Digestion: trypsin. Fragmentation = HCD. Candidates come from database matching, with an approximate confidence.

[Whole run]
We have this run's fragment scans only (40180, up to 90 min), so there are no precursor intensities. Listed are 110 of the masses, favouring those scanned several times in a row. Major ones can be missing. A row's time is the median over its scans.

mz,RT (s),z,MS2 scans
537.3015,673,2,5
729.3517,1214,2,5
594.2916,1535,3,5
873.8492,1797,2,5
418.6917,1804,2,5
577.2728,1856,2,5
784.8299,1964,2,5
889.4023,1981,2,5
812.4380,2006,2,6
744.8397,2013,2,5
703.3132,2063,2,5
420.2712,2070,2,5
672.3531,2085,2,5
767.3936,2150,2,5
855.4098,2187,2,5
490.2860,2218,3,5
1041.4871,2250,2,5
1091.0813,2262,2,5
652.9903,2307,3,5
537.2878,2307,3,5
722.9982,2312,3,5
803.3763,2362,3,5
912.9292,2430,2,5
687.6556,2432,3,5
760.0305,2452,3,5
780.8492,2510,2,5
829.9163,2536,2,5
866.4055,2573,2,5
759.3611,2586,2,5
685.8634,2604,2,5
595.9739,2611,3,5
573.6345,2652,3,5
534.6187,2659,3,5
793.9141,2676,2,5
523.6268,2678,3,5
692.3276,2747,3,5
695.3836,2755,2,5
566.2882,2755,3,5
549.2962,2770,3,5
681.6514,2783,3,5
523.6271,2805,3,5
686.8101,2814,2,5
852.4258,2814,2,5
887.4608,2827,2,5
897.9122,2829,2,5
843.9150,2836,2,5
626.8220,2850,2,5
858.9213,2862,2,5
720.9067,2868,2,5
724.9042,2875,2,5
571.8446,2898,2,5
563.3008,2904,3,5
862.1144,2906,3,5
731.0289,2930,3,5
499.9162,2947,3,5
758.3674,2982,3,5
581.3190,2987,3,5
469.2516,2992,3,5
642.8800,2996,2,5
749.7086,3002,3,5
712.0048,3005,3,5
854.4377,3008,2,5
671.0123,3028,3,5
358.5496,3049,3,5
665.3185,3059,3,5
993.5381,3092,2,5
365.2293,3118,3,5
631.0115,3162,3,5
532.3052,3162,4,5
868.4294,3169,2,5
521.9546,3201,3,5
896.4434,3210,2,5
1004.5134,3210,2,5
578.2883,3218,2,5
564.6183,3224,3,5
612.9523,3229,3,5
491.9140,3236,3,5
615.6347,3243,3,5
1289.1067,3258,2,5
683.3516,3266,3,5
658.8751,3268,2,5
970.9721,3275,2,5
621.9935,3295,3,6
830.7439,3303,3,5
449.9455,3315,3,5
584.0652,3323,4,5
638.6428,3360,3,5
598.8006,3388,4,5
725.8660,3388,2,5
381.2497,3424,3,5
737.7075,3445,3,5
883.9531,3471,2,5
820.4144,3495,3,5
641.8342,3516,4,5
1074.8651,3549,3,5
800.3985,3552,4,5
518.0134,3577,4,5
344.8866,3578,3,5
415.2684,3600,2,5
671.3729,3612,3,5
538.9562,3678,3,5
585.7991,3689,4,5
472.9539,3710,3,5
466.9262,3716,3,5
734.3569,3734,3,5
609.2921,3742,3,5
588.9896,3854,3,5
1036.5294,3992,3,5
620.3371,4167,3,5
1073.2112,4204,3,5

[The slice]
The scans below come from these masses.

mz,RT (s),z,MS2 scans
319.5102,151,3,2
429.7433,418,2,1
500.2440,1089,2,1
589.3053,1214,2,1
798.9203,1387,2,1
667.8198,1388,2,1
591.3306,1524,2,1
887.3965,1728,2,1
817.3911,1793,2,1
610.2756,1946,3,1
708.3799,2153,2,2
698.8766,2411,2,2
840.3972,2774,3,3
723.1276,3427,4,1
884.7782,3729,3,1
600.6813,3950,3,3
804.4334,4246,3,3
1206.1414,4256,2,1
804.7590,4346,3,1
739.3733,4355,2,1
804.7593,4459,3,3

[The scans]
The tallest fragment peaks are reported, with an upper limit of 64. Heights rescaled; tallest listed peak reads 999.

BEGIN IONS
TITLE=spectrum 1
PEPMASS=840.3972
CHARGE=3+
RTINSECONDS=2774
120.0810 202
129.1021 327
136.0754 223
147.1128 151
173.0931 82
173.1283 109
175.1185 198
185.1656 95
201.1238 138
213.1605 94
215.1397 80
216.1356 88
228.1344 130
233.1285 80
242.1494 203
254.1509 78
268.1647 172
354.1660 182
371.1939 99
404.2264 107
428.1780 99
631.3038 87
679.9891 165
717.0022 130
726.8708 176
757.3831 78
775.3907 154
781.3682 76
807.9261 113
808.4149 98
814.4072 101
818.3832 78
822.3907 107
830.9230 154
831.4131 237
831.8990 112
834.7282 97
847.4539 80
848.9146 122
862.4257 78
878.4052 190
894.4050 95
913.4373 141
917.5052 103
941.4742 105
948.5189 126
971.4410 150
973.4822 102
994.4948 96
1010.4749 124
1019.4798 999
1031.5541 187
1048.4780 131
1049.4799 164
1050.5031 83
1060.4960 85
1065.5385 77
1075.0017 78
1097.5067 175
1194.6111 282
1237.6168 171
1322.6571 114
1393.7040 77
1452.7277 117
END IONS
Marked peaks:
120.0810: imm F
129.1021: y1-H2O
147.1128: y1
173.0931: y3-NH3++
216.1356: y2-H2O
354.1660: b3
371.1939: int(ELQ)
726.8708: y12++
775.3907: y13++
818.3832: b14-H2O++
834.7282: precursor-NH3+++
848.9146: y14++
913.4373: y15++
1010.4749: y17-H2O++
1019.4798: y17++
1075.0017: y18-NH3++
1452.7277: y12
Possible peptides:
1. [-17.0265]-QELQPDEFPDRSEVKNFDQSK - 0.90

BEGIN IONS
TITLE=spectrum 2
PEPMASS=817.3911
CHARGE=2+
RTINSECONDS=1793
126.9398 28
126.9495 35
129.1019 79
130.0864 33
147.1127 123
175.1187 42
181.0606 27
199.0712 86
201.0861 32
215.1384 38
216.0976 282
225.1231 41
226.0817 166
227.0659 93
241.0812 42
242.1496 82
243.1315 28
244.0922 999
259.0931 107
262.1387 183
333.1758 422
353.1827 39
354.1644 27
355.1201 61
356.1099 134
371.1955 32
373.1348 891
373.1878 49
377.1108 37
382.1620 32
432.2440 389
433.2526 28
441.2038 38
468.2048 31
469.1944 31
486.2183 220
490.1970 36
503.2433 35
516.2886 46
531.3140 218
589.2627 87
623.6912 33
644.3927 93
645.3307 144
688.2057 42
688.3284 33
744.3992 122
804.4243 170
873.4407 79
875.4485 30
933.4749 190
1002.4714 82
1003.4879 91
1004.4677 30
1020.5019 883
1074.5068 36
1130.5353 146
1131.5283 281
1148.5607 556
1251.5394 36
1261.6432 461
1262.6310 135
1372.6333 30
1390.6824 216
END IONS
Marked peaks:
129.1019: y1-H2O
130.0864: y1-NH3
147.1127: y1
215.1384: int(EL-CO)
216.0976: a2
225.1231: int(EL-H2O)
226.0817: b2-H2O
227.0659: b2-NH3
241.0812: int(EE-H2O)
242.1496: int(LQ)
243.1315: int(EL)
244.0922: b2
259.0931: int(EE)
262.1387: y2
333.1758: y3
355.1201: b3-H2O
356.1099: b3-NH3
373.1348: b3
373.1878: int(C[+57.0215]IV)
377.1108: int(SEC[+57.0215])
432.2440: y4
468.2048: b4-H2O
469.1944: b4-NH3
486.2183: b4
490.1970: int(SEC[+57.0215]I)
531.3140: y5
644.3927: y6
804.4243: y7
933.4749: y8
1020.5019: y9
1131.5283: y10-NH3
1148.5607: y10
1261.6432: y11
1372.6333: b12
1390.6824: y12
Possible peptides:
1. NEELQSEC[+57.0215]IVVADK - 0.99

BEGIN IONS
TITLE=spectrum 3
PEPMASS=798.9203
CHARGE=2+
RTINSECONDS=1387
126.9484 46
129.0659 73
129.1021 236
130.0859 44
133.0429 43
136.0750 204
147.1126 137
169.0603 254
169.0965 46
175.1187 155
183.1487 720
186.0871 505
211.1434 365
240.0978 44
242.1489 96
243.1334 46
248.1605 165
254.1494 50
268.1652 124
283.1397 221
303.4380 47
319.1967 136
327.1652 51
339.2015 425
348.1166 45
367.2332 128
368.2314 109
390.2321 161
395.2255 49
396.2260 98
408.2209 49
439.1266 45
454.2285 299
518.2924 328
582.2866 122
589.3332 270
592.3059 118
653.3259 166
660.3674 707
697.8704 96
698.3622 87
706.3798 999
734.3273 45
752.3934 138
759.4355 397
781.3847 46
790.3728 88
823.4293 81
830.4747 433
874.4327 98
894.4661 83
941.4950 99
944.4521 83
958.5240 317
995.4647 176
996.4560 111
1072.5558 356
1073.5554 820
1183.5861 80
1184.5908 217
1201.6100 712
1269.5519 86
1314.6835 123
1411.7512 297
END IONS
Marked peaks:
129.0659: int(AG)
129.1021: y1-H2O
130.0859: y1-NH3
147.1126: y1
169.0603: b2-NH3
183.1487: int(PI-CO)
186.0871: b2
211.1434: int(PI)
242.1489: int(IQ)
248.1605: y2
283.1397: b3
319.1967: y3
339.2015: int(QPI)
368.2314: a4
390.2321: y4
396.2260: b4
454.2285: int(PIQD)
518.2924: y6
582.2866: int(PIQDQ)
589.3332: y7
592.3059: y13-H2O++
653.3259: int(PIQDQA)
660.3674: y8
697.8704: y15-NH3++
706.3798: y15++
759.4355: y9
830.4747: y10
941.4950: y11-NH3
958.5240: y11
1073.5554: y12
1184.5908: y13-NH3
1201.6100: y13
1411.7512: y15
Possible peptides:
1. GQPIQDQAVAAGAAATK - 0.99

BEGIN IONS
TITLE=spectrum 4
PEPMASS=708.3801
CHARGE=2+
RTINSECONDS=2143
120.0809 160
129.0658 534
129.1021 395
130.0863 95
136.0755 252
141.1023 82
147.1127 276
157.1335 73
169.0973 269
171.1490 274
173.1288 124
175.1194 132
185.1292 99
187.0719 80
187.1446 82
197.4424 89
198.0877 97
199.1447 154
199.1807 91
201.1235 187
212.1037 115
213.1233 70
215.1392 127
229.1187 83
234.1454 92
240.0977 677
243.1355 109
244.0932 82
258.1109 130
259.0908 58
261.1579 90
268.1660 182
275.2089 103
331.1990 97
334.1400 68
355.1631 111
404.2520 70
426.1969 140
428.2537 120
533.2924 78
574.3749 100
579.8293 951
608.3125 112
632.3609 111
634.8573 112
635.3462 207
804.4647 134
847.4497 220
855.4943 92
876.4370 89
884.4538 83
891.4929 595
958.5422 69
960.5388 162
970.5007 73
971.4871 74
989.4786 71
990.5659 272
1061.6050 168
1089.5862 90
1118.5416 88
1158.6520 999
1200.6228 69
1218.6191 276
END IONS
Marked peaks:
129.1021: y1-H2O
130.0863: y1-NH3
141.1023: int(PA-CO)
147.1127: y1
169.0973: int(PA)
240.0977: b2-H2O
258.1109: b2
268.1660: int(PAV)
275.2089: y2
355.1631: b3
426.1969: b4
574.3749: y4
579.8293: y10++
634.8573: y11-H2O++
635.3462: y11-NH3++
804.4647: y6
891.4929: y7
990.5659: y8
1061.6050: y9
1158.6520: y10
Possible peptides:
1. [+42.0106]-SQPAVSTEWLKK - 0.99

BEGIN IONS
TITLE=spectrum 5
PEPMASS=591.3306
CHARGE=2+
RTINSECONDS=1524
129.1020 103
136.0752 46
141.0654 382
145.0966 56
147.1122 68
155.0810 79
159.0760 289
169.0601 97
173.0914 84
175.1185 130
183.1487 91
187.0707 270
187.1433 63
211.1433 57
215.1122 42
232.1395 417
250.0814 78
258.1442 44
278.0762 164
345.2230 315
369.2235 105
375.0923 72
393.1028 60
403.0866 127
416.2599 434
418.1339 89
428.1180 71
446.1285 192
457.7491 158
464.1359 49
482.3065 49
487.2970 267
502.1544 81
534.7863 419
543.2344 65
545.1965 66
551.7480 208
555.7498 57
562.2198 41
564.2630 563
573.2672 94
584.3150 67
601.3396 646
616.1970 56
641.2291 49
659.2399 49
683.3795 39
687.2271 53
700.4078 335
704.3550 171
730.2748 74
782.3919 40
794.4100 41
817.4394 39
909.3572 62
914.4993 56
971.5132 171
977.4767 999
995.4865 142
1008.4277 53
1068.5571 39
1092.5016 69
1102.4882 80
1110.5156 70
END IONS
Marked peaks:
129.1020: y1-H2O
147.1122: y1
183.1487: a2
211.1433: b2
258.1442: y2-NH3
457.7491: y9++
534.7863: y11++
704.3550: y7
817.4394: y8
914.4993: y9
971.5132: y10
1068.5571: y11
Possible peptides:
1. IPGPIGSDAVQK - 0.90

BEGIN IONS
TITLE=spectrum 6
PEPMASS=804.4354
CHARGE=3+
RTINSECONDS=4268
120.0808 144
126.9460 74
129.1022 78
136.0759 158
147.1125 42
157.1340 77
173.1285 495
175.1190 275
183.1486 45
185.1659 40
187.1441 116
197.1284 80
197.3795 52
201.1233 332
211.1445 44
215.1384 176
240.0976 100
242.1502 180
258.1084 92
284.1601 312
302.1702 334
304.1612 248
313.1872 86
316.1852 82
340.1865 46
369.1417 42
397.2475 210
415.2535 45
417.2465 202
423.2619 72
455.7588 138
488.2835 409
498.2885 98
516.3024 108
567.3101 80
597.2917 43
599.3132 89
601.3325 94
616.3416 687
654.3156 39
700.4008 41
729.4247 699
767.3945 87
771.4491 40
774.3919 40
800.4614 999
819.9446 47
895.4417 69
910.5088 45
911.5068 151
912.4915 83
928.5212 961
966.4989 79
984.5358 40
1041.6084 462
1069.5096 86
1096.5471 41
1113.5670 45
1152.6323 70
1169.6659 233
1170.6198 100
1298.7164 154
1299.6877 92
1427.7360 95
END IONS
Marked peaks:
173.1285: a2
175.1190: y1
183.1486: int(PL-CO)
187.1441: int(IT-CO)
197.1284: int(IT-H2O)
201.1233: b2
211.1445: int(PL)
215.1384: int(IT)
240.0976: int(EQ-H2O)
242.1502: int(QL)
258.1084: int(EQ)
284.1601: b3-H2O
302.1702: b3
304.1612: y2
313.1872: int(LQA)
316.1852: int(TLT)
340.1865: int(PLE)
397.2475: b4-H2O
415.2535: b4
417.2465: y3
455.7588: y8-H2O++
488.2835: y4
498.2885: b5-H2O
516.3024: b5
597.2917: int(PLEEQ)
599.3132: y5-NH3
616.3416: y5
729.4247: y6
774.3919: b8
800.4614: y7
910.5088: y8-H2O
928.5212: y8
984.5358: b10
1041.6084: y9
1096.5471: b11-NH3
1113.5670: b11
1152.6323: y10-NH3
1169.6659: y10
1298.7164: y11
1427.7360: y12
Possible peptides:
1. SITLTSNGPLEEQLQAIQALER - 0.90

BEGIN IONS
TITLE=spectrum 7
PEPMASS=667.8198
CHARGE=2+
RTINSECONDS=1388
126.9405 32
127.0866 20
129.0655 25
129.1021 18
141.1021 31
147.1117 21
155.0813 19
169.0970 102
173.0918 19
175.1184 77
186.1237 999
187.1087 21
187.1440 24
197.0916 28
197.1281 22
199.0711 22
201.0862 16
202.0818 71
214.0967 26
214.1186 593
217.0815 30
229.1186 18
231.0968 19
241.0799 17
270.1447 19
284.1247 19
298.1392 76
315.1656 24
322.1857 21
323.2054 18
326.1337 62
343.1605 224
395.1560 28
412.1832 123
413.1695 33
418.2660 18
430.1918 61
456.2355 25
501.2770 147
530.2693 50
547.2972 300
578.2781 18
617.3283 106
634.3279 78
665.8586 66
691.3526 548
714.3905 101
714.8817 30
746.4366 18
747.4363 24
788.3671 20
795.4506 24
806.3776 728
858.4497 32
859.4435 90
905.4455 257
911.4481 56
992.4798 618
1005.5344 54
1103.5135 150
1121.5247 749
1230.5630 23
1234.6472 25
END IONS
Marked peaks:
127.0866: int(PG-CO)
129.0655: int(GA)
155.0813: int(PG)
169.0970: int(SV-H2O)
175.1184: y1
186.1237: a2
187.1087: int(SV)
197.0916: b2-NH3
199.0711: int(ES-H2O)
214.1186: b2
217.0815: int(ES)
229.1186: int(VE)
315.1656: a3
322.1857: y2
326.1337: b3-NH3
343.1605: b3
412.1832: b4-H2O
413.1695: b4-NH3
430.1918: b4
530.2693: y5-NH3
547.2972: y5
634.3279: y6
691.3526: y7
788.3671: y8-H2O
806.3776: y8
905.4455: y9
992.4798: y10
1103.5135: y11-H2O
1121.5247: y11
Possible peptides:
1. NVESVDGSPGAFR - 0.99

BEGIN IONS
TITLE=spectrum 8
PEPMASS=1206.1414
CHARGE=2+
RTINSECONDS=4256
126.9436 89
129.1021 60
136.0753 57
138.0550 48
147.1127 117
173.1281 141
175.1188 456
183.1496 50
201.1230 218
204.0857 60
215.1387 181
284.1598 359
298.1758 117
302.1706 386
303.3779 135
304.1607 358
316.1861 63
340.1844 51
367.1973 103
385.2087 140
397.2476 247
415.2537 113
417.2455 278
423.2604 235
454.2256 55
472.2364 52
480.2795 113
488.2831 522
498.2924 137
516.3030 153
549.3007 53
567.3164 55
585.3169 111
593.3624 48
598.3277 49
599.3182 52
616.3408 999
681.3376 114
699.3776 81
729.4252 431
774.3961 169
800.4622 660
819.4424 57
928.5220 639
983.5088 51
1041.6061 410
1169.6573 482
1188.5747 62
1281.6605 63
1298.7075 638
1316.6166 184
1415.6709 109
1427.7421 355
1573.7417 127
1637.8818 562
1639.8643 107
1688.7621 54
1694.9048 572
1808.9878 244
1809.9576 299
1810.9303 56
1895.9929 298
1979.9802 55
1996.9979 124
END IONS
Same neutral mass as scan 6, in a different charge state and at about the same time. Shared peaks include scan 6's y5, y6, y7, y8, y9, y10, y11 and y12.
Marked peaks:
173.1281: a2
175.1188: y1
201.1230: b2
215.1387: int(IT)
284.1598: b3-H2O
298.1758: int(TLT-H2O)
302.1706: b3
304.1607: y2
316.1861: int(TLT)
340.1844: int(PLE)
397.2476: b4-H2O
415.2537: b4
417.2455: y3
488.2831: y4
498.2924: b5-H2O
516.3030: b5
585.3169: b6-H2O
598.3277: y5-H2O
599.3182: y5-NH3
616.3408: y5
729.4252: y6
774.3961: b8
800.4622: y7
819.4424: y14++
928.5220: y8
1041.6061: y9
1169.6573: y10
1298.7075: y11
1427.7421: y12
1637.8818: y14
1694.9048: y15
1895.9929: y17
1979.9802: y18-NH3
Possible peptides:
1. SITLTSNGPLEEQLQAIQALER - 0.99

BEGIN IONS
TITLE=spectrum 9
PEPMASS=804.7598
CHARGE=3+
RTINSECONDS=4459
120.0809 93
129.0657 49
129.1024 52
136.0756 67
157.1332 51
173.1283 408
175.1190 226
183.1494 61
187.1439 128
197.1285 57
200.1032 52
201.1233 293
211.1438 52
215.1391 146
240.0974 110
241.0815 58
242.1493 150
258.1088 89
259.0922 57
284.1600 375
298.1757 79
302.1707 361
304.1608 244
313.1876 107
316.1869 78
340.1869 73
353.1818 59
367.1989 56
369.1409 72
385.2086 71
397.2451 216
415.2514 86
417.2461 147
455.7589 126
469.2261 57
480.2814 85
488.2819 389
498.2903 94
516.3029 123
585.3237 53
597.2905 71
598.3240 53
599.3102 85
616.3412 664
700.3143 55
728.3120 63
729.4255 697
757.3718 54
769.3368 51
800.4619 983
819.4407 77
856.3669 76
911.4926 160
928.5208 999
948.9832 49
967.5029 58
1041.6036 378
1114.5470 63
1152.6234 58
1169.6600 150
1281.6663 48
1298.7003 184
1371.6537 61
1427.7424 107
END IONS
Relative to scan 6, the neutral mass is about 0.97 Da heavier. Recurring here: that scan's y5, y6, y7, y8, y9, y10, y11 and y12.
Marked peaks:
173.1283: a2
175.1190: y1
183.1494: int(PL-CO)
187.1439: int(IT-CO)
197.1285: int(IT-H2O)
200.1032: int(QA)
201.1233: b2
211.1438: int(PL)
215.1391: int(IT)
240.0974: int(EQ-H2O)
241.0815: int(EE-H2O)
242.1493: int(QL)
258.1088: int(EQ)
259.0922: int(EE)
284.1600: b3-H2O
298.1757: int(TLT-H2O)
302.1707: b3
304.1608: y2
313.1876: int(LQA)
316.1869: int(TLT)
340.1869: int(PLE)
397.2451: b4-H2O
415.2514: b4
417.2461: y3
455.7589: y8-H2O++
469.2261: int(PLEE)
488.2819: y4
498.2903: b5-H2O
516.3029: b5
585.3237: b6-H2O
597.2905: int(PLEEQ)
598.3240: y5-H2O
599.3102: y5-NH3
616.3412: y5
729.4255: y6
757.3718: b8-H2O
800.4619: y7
819.4407: y14++
911.4926: y8-NH3
928.5208: y8
948.9832: y17++
967.5029: b10-H2O
1041.6036: y9
1152.6234: y10-NH3
1169.6600: y10
1281.6663: y11-NH3
1298.7003: y11
1371.6537: b13
1427.7424: y12
Possible peptides:
1. SITLTSN[+0.9840]GPLEEQLQAIQALER - 0.95

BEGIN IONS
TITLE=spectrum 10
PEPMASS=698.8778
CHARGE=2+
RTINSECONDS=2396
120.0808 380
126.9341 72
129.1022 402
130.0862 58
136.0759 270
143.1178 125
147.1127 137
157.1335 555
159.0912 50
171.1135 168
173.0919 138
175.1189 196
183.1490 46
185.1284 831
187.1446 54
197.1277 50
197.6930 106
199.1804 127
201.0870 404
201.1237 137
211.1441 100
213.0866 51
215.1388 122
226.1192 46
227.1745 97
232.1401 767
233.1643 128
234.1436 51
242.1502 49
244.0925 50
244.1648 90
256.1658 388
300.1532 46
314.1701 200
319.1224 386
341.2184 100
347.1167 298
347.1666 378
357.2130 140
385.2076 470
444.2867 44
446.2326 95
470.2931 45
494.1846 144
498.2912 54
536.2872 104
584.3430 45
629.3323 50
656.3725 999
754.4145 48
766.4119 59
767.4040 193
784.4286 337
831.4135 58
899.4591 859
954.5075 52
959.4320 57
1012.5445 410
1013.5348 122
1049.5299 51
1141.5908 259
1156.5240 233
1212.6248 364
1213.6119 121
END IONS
Marked peaks:
157.1335: a2
173.0919: int(AE-CO)
175.1189: y1
183.1490: int(PL-CO)
185.1284: b2
201.0870: int(AE)
211.1441: int(PL)
226.1192: int(QP)
232.1401: y2
244.0925: int(DQ)
256.1658: b3
314.1701: int(LAE)
347.1666: y3
357.2130: a4
385.2076: b4
446.2326: y4
498.2912: b5
656.3725: y6
767.4040: y7-NH3
784.4286: y7
899.4591: y8
1012.5445: y9
1141.5908: y10
1212.6248: y11
Possible peptides:
1. ALAEIDQPLVN[+0.9840]GR - 0.99

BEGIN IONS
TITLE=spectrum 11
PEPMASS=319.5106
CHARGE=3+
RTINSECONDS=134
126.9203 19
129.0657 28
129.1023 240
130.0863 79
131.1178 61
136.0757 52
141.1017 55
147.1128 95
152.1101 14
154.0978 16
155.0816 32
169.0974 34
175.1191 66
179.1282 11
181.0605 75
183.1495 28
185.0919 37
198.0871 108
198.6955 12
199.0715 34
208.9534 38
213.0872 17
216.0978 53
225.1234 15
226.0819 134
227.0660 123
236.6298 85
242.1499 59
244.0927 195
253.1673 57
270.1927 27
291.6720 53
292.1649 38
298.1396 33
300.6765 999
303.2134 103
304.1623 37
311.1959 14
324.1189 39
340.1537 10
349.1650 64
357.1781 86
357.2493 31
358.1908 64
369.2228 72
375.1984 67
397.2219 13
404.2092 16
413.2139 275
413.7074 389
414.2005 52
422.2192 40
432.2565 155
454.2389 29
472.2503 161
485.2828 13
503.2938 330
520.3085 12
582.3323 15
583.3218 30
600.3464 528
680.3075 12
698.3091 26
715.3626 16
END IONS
Marked peaks:
129.1023: y1-H2O
130.0863: y1-NH3
141.1017: int(PA-CO)
147.1128: y1
152.1101: y2++
169.0974: int(PA)
185.0919: int(DP-CO)
213.0872: int(DP)
216.0978: int(QD-CO)
225.1234: b2-NH3
242.1499: b2
244.0927: int(QD)
291.6720: y5-H2O++
292.1649: y5-NH3++
298.1396: int(PAE)
300.6765: y5++
303.2134: y2
340.1537: b3-NH3
357.1781: b3
358.1908: y6++
413.2139: y7-H2O++
413.7074: y7-NH3++
422.2192: y7++
432.2565: y3
454.2389: int(PAER)
485.2828: y4-H2O
503.2938: y4
582.3323: y5-H2O
583.3218: y5-NH3
600.3464: y5
Possible peptides:
1. IQDPAERK - 0.99

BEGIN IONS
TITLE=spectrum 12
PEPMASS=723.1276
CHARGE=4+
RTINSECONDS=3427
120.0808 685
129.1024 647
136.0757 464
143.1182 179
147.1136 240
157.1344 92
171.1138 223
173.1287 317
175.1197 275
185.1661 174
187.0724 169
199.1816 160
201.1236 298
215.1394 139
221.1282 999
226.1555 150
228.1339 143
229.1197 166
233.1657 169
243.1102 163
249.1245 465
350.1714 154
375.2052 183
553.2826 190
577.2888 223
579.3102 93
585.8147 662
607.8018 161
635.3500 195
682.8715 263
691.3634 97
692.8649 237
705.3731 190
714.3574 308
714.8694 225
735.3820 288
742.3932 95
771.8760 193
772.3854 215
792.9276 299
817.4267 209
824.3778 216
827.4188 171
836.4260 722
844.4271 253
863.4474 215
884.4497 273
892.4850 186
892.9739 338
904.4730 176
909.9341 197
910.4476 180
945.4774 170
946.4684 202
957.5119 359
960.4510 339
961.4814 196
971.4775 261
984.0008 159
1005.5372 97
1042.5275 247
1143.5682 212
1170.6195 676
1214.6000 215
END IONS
Marked peaks:
120.0808: imm F
175.1197: y1
553.2826: b9++
585.8147: y10++
635.3500: y11++
692.8649: y12++
735.3820: b6
742.3932: y13++
772.3854: b20+++
792.9276: y14++
817.4267: y7
827.4188: y15-H2O++
836.4260: y15++
863.4474: b7
884.4497: y16-NH3++
892.9739: y16++
945.4774: y8
960.4510: b8-NH3
1170.6195: y10
Possible peptides:
1. M[+15.9949]KFQALQNQLSTVDVPKQNQDVVSR - 0.99

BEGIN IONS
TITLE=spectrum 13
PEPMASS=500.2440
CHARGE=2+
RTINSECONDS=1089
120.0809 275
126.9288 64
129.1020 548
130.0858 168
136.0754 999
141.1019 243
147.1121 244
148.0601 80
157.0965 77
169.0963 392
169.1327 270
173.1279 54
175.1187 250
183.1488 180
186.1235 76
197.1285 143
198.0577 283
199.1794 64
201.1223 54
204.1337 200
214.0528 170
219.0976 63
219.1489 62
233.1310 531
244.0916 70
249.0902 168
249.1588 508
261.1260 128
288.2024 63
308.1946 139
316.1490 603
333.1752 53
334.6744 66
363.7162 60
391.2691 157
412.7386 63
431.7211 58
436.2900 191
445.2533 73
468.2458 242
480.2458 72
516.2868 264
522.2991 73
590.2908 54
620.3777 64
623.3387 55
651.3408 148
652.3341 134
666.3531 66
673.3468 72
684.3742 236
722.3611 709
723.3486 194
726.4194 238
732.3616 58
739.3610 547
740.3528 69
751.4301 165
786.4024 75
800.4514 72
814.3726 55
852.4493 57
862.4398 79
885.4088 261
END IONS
Marked peaks:
120.0809: imm F
129.1020: y1-H2O
130.0858: y1-NH3
147.1121: y1
186.1235: y2-H2O
197.1285: b2-CH4SO
204.1337: y2
233.1310: a2
261.1260: b2
316.1490: y3-NH3
333.1752: y3
468.2458: precursor-CH4SO++
480.2458: y4
652.3341: y6
739.3610: y7
852.4493: y8
Possible peptides:
1. M[+15.9949]LSTAFEGK - 0.99

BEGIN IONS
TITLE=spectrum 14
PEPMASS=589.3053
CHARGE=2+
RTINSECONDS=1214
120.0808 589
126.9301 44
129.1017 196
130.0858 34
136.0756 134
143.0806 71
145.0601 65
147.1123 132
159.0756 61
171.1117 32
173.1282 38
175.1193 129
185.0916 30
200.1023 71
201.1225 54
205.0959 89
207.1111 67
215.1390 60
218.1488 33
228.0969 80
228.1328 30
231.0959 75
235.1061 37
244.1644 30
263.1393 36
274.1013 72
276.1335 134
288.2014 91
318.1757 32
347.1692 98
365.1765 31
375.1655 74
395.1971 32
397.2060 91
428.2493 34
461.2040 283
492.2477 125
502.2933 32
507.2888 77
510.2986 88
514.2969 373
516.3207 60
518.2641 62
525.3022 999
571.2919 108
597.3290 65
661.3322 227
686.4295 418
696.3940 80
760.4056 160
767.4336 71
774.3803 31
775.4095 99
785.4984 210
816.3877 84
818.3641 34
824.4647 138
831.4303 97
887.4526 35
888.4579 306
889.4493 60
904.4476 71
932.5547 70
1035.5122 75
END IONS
Marked peaks:
120.0808: imm F
129.1017: y1-H2O
130.0858: y1-NH3
143.0806: b2
147.1123: y1
201.1225: y2-NH3
218.1488: y2
228.1328: int(GAV)
276.1335: int(AFG)
347.1692: b4
375.1655: int(GAVM[+15.9949])
514.2969: y5
518.2641: y10++
597.3290: y6-CH4SO
661.3322: y6
760.4056: y7
767.4336: y8-CH4SO
831.4303: y8
888.4579: y9
1035.5122: y10
Possible peptides:
1. AAFGAVM[+15.9949]PQAAK - 0.99
Probably mixed in: SGEEIC[+57.0215]ALGGGK (2+), giving b2 145.0601, b3 274.1013, y4 318.1757, y6 502.2933, y8 775.4095, y9 904.4476

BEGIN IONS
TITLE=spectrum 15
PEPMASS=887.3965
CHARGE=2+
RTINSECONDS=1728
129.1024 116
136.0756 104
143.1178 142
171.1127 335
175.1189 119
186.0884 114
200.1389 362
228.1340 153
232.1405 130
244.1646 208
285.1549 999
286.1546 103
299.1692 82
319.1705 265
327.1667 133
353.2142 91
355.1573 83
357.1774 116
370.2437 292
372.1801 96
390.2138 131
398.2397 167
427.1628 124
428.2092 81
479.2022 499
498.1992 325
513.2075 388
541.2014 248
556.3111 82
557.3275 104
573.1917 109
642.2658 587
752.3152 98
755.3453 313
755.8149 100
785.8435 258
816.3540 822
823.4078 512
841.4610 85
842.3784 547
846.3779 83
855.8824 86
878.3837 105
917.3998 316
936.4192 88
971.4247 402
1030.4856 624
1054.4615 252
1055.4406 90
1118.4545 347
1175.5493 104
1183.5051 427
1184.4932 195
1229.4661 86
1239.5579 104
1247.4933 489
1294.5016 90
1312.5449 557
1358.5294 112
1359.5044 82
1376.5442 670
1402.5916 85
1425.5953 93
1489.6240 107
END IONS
Marked peaks:
136.0756: imm Y
143.1178: a2
171.1127: b2
175.1189: y1
186.0884: int(AN)
200.1389: int(NI-CO)
228.1340: int(NI)
232.1405: y2
285.1549: b3
299.1692: int(ANI)
319.1705: y3
357.1774: int(NIE)
370.2437: a4
398.2397: b4
479.2022: y4
642.2658: y5
755.3453: y6
842.3784: y7
878.3837: precursor-H2O++
971.4247: y8
1054.4615: y9-CH4SO
1118.4545: y9
1183.5051: y10-CH4SO
1247.4933: y10
1312.5449: y11-CH4SO
1358.5294: y11-H2O
1359.5044: y11-NH3
1376.5442: y11
1489.6240: y12
Possible peptides:
1. VANIEEM[+15.9949]ESLYC[+57.0215]SGR - 0.99

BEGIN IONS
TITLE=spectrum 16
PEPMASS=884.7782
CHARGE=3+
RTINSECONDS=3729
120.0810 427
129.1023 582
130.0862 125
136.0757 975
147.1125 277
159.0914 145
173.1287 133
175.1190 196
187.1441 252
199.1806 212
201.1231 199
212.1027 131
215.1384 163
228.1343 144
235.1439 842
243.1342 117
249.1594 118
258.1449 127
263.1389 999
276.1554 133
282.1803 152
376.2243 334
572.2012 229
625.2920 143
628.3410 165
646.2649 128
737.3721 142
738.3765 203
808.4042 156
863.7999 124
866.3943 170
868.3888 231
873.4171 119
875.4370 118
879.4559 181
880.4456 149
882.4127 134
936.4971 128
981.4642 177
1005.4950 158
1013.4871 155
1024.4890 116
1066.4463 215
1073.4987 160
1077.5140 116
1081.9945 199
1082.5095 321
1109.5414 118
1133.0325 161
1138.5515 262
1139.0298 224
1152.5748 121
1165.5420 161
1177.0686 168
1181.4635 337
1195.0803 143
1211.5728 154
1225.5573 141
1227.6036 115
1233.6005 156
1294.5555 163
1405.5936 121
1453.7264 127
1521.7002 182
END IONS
Marked peaks:
120.0810: imm F
175.1190: y1
282.1803: b3-H2O
738.3765: b7-H2O
868.3888: y7
936.4971: b17++
981.4642: y8
1013.4871: y17++
1077.5140: y18++
1082.5095: y9
1133.0325: y19-NH3++
1177.0686: y20++
1195.0803: b21-H2O++
1211.5728: y10
1233.6005: y21++
Possible peptides:
1. VSLAQQEVTIDEKETISLDC[+57.0215]FAR - 0.90

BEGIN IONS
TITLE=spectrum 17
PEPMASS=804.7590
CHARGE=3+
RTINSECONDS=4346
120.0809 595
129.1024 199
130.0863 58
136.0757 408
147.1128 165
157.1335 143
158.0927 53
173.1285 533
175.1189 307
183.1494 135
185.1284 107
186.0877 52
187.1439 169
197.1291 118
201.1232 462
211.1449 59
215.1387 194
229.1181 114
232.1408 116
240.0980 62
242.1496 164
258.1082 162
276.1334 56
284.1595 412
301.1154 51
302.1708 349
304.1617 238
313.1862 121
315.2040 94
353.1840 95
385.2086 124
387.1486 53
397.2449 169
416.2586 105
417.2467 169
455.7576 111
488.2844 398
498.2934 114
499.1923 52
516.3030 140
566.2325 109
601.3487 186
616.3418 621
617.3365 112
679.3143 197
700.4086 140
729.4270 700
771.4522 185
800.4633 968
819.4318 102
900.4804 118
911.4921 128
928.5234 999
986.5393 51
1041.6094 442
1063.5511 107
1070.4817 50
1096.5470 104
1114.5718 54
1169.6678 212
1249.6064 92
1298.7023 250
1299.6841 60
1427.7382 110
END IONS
The same precursor as scan 9, but 2 min earlier. Shared peaks include that scan's y5, y6, y7, y8, y9, y10, y11 and y12.
Marked peaks:
157.1335: int(AI-CO)
158.0927: y1-NH3
173.1285: a2
175.1189: y1
183.1494: int(PL-CO)
185.1284: int(AI)
187.1439: int(IT-CO)
197.1291: int(IT-H2O)
201.1232: b2
211.1449: int(PL)
215.1387: int(IT)
240.0980: int(EQ-H2O)
242.1496: int(QL)
258.1082: int(EQ)
284.1595: b3-H2O
302.1708: b3
304.1617: y2
313.1862: int(LQA)
387.1486: int(EEQ)
397.2449: b4-H2O
417.2467: y3
455.7576: y8-H2O++
488.2844: y4
498.2934: b5-H2O
516.3030: b5
616.3418: y5
729.4270: y6
800.4633: y7
911.4921: y8-NH3
928.5234: y8
1041.6094: y9
1096.5470: b11-H2O
1114.5718: b11
1169.6678: y10
1298.7023: y11
1427.7382: y12
Possible peptides:
1. SITLTSN[+0.9840]GPLEEQLQAIQALER - 0.95

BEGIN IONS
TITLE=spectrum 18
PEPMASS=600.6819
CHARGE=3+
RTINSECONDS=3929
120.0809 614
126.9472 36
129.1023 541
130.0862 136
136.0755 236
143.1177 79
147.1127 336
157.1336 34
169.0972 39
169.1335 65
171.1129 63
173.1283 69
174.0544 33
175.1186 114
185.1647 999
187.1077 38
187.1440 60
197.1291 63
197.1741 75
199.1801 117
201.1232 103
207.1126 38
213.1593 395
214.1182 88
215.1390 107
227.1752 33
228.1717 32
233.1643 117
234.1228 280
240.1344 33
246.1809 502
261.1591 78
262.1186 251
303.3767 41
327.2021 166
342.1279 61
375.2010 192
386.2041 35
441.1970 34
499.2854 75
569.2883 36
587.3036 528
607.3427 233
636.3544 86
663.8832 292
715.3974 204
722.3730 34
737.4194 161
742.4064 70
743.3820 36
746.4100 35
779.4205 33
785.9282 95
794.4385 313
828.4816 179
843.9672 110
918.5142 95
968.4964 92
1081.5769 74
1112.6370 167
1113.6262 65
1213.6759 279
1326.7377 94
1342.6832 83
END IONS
Marked peaks:
120.0809: imm F
129.1023: y1-H2O
130.0862: y1-NH3
147.1127: y1
185.1647: a2
187.1440: int(LT-CO)
197.1291: int(LT-H2O)
199.1801: int(LL-CO)
213.1593: b2
214.1182: int(VN)
215.1390: int(LT)
227.1752: int(LL)
228.1717: y2-H2O
233.1643: int(FL-CO)
234.1228: int(NF-CO)
246.1809: y2
261.1591: int(FL)
262.1186: int(NF)
327.2021: b3
342.1279: int(PED)
375.2010: int(NFL)
386.2041: int(LTGN)
441.1970: int(PEDV)
569.2883: y5-H2O
587.3036: y5
607.3427: y11++
663.8832: y12++
715.3974: y6
737.4194: y13++
785.9282: y14-NH3++
794.4385: y14++
828.4816: y7
843.9672: y15++
1112.6370: y10
1213.6759: y11
Possible peptides:
1. IVNFLTGNLLKPEDVK - 0.99

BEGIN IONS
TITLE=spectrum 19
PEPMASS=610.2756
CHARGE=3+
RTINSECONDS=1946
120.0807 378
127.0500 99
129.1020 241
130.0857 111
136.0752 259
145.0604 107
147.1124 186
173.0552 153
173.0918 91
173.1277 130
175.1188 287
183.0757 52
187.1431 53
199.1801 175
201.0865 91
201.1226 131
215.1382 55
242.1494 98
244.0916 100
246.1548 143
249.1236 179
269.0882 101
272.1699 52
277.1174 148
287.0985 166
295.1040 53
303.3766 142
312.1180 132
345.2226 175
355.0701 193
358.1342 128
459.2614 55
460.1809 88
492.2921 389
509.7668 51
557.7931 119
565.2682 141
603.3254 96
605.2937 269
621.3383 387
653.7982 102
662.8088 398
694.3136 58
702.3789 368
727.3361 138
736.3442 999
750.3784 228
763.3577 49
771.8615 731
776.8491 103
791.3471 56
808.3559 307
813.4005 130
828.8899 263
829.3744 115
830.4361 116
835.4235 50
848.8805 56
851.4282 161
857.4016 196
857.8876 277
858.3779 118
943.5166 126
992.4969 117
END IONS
Marked peaks: no assignments
Possible peptides: no reliable match

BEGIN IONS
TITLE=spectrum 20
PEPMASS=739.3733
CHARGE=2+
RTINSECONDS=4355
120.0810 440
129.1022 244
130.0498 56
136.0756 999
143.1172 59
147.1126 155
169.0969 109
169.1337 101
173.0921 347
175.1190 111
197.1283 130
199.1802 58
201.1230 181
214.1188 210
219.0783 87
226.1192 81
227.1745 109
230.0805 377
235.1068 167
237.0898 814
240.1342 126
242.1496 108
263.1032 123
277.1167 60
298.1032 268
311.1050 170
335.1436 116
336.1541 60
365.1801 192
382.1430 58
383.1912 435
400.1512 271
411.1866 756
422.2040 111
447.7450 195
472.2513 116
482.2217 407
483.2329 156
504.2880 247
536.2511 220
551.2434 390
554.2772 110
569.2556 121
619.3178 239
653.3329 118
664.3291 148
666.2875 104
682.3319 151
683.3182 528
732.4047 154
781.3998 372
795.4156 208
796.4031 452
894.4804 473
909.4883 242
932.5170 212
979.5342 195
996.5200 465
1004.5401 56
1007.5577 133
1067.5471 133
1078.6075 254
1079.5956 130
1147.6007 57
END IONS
Marked peaks:
120.0810: imm F
129.1022: y1-H2O
147.1126: y1
298.1032: b3
383.1912: a4
411.1866: b4
422.2040: y3
472.2513: y4-CH4SO
482.2217: b5
536.2511: y4
551.2434: b6-H2O
569.2556: b6
619.3178: y5-CH4SO
664.3291: b7-H2O
666.2875: y5-NH3
682.3319: b7
683.3182: y5
732.4047: y6-CH4SO
795.4156: b8
796.4031: y6
909.4883: y7
932.5170: y8-CH4SO
996.5200: y8
1067.5471: y9
Possible peptides:
1. [-17.0265]-QGELASLIFNM[+15.9949]QK - 0.99

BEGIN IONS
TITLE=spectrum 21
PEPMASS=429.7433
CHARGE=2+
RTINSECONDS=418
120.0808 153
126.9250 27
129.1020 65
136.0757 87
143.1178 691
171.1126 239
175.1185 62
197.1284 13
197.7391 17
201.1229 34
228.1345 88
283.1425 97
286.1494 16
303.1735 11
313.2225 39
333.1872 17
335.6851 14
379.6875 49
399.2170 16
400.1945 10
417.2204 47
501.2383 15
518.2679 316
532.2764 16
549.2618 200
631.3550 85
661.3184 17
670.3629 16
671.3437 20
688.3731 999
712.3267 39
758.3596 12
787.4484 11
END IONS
Marked peaks:
143.1178: a2
171.1126: b2
175.1185: y1
228.1345: b3
286.1494: y2-NH3
303.1735: y2
335.6851: y6-H2O++
400.1945: y3-NH3
417.2204: y3
501.2383: y4-NH3
518.2679: y4
631.3550: y5
670.3629: y6-H2O
671.3437: y6-NH3
688.3731: y6
787.4484: y7
Possible peptides:
1. AVGITNQR - 0.99

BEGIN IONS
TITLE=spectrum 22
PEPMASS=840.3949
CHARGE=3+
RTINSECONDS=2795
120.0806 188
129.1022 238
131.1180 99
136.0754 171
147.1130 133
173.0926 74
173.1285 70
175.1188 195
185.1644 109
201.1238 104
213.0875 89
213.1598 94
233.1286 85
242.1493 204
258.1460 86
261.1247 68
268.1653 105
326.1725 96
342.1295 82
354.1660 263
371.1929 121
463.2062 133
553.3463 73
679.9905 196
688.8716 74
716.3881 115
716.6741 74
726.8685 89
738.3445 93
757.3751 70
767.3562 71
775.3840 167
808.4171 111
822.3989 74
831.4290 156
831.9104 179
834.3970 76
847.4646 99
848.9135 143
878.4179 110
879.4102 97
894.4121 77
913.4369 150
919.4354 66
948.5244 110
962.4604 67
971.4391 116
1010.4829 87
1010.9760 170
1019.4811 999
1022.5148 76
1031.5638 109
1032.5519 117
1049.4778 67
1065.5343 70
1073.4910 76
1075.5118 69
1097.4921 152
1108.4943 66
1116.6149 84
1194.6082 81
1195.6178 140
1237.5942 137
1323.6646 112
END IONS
The same precursor as scan 1 and at about the same time. The peaks in common include that scan's b3, y1, y12++, y13++, y14++, y15++ and y17++.
Marked peaks:
120.0806: imm F
129.1022: y1-H2O
147.1130: y1
173.0926: y3-NH3++
213.0875: a2
326.1725: a3
342.1295: int(PDE)
354.1660: b3
371.1929: int(ELQ)
726.8685: y12++
738.3445: y6
775.3840: y13++
834.3970: precursor-H2O+++
848.9135: y14++
913.4369: y15++
1010.4829: y17-H2O++
1010.9760: y17-NH3++
1019.4811: y17++
Possible peptides:
1. [-17.0265]-QELQPDEFPDRSEVKNFDQSK - 0.90

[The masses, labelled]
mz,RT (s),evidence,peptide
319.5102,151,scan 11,IQDPAERK
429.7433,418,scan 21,AVGITNQR
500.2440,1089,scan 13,M[+15.9949]LSTAFEGK
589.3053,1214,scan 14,AAFGAVM[+15.9949]PQAAK
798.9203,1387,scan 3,GQPIQDQAVAAGAAATK
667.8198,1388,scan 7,NVESVDGSPGAFR
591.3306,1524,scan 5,IPGPIGSDAVQK
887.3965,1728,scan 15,VANIEEM[+15.9949]ESLYC[+57.0215]SGR
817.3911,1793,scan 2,NEELQSEC[+57.0215]IVVADK
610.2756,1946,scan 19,unknown
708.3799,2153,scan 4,[+42.0106]-SQPAVSTEWLKK
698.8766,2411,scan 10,ALAEIDQPLVN[+0.9840]GR
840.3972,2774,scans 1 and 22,[-17.0265]-QELQPDEFPDRSEVKNFDQSK
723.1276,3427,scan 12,M[+15.9949]KFQALQNQLSTVDVPKQNQDVVSR
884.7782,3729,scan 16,VSLAQQEVTIDEKETISLDC[+57.0215]FAR
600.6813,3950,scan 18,IVNFLTGNLLKPEDVK
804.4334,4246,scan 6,SITLTSNGPLEEQLQAIQALER
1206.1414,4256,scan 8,SITLTSNGPLEEQLQAIQALER
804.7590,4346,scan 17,SITLTSN[+0.9840]GPLEEQLQAIQALER
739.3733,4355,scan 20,[-17.0265]-QGELASLIFNM[+15.9949]QK
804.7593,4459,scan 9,SITLTSN[+0.9840]GPLEEQLQAIQALER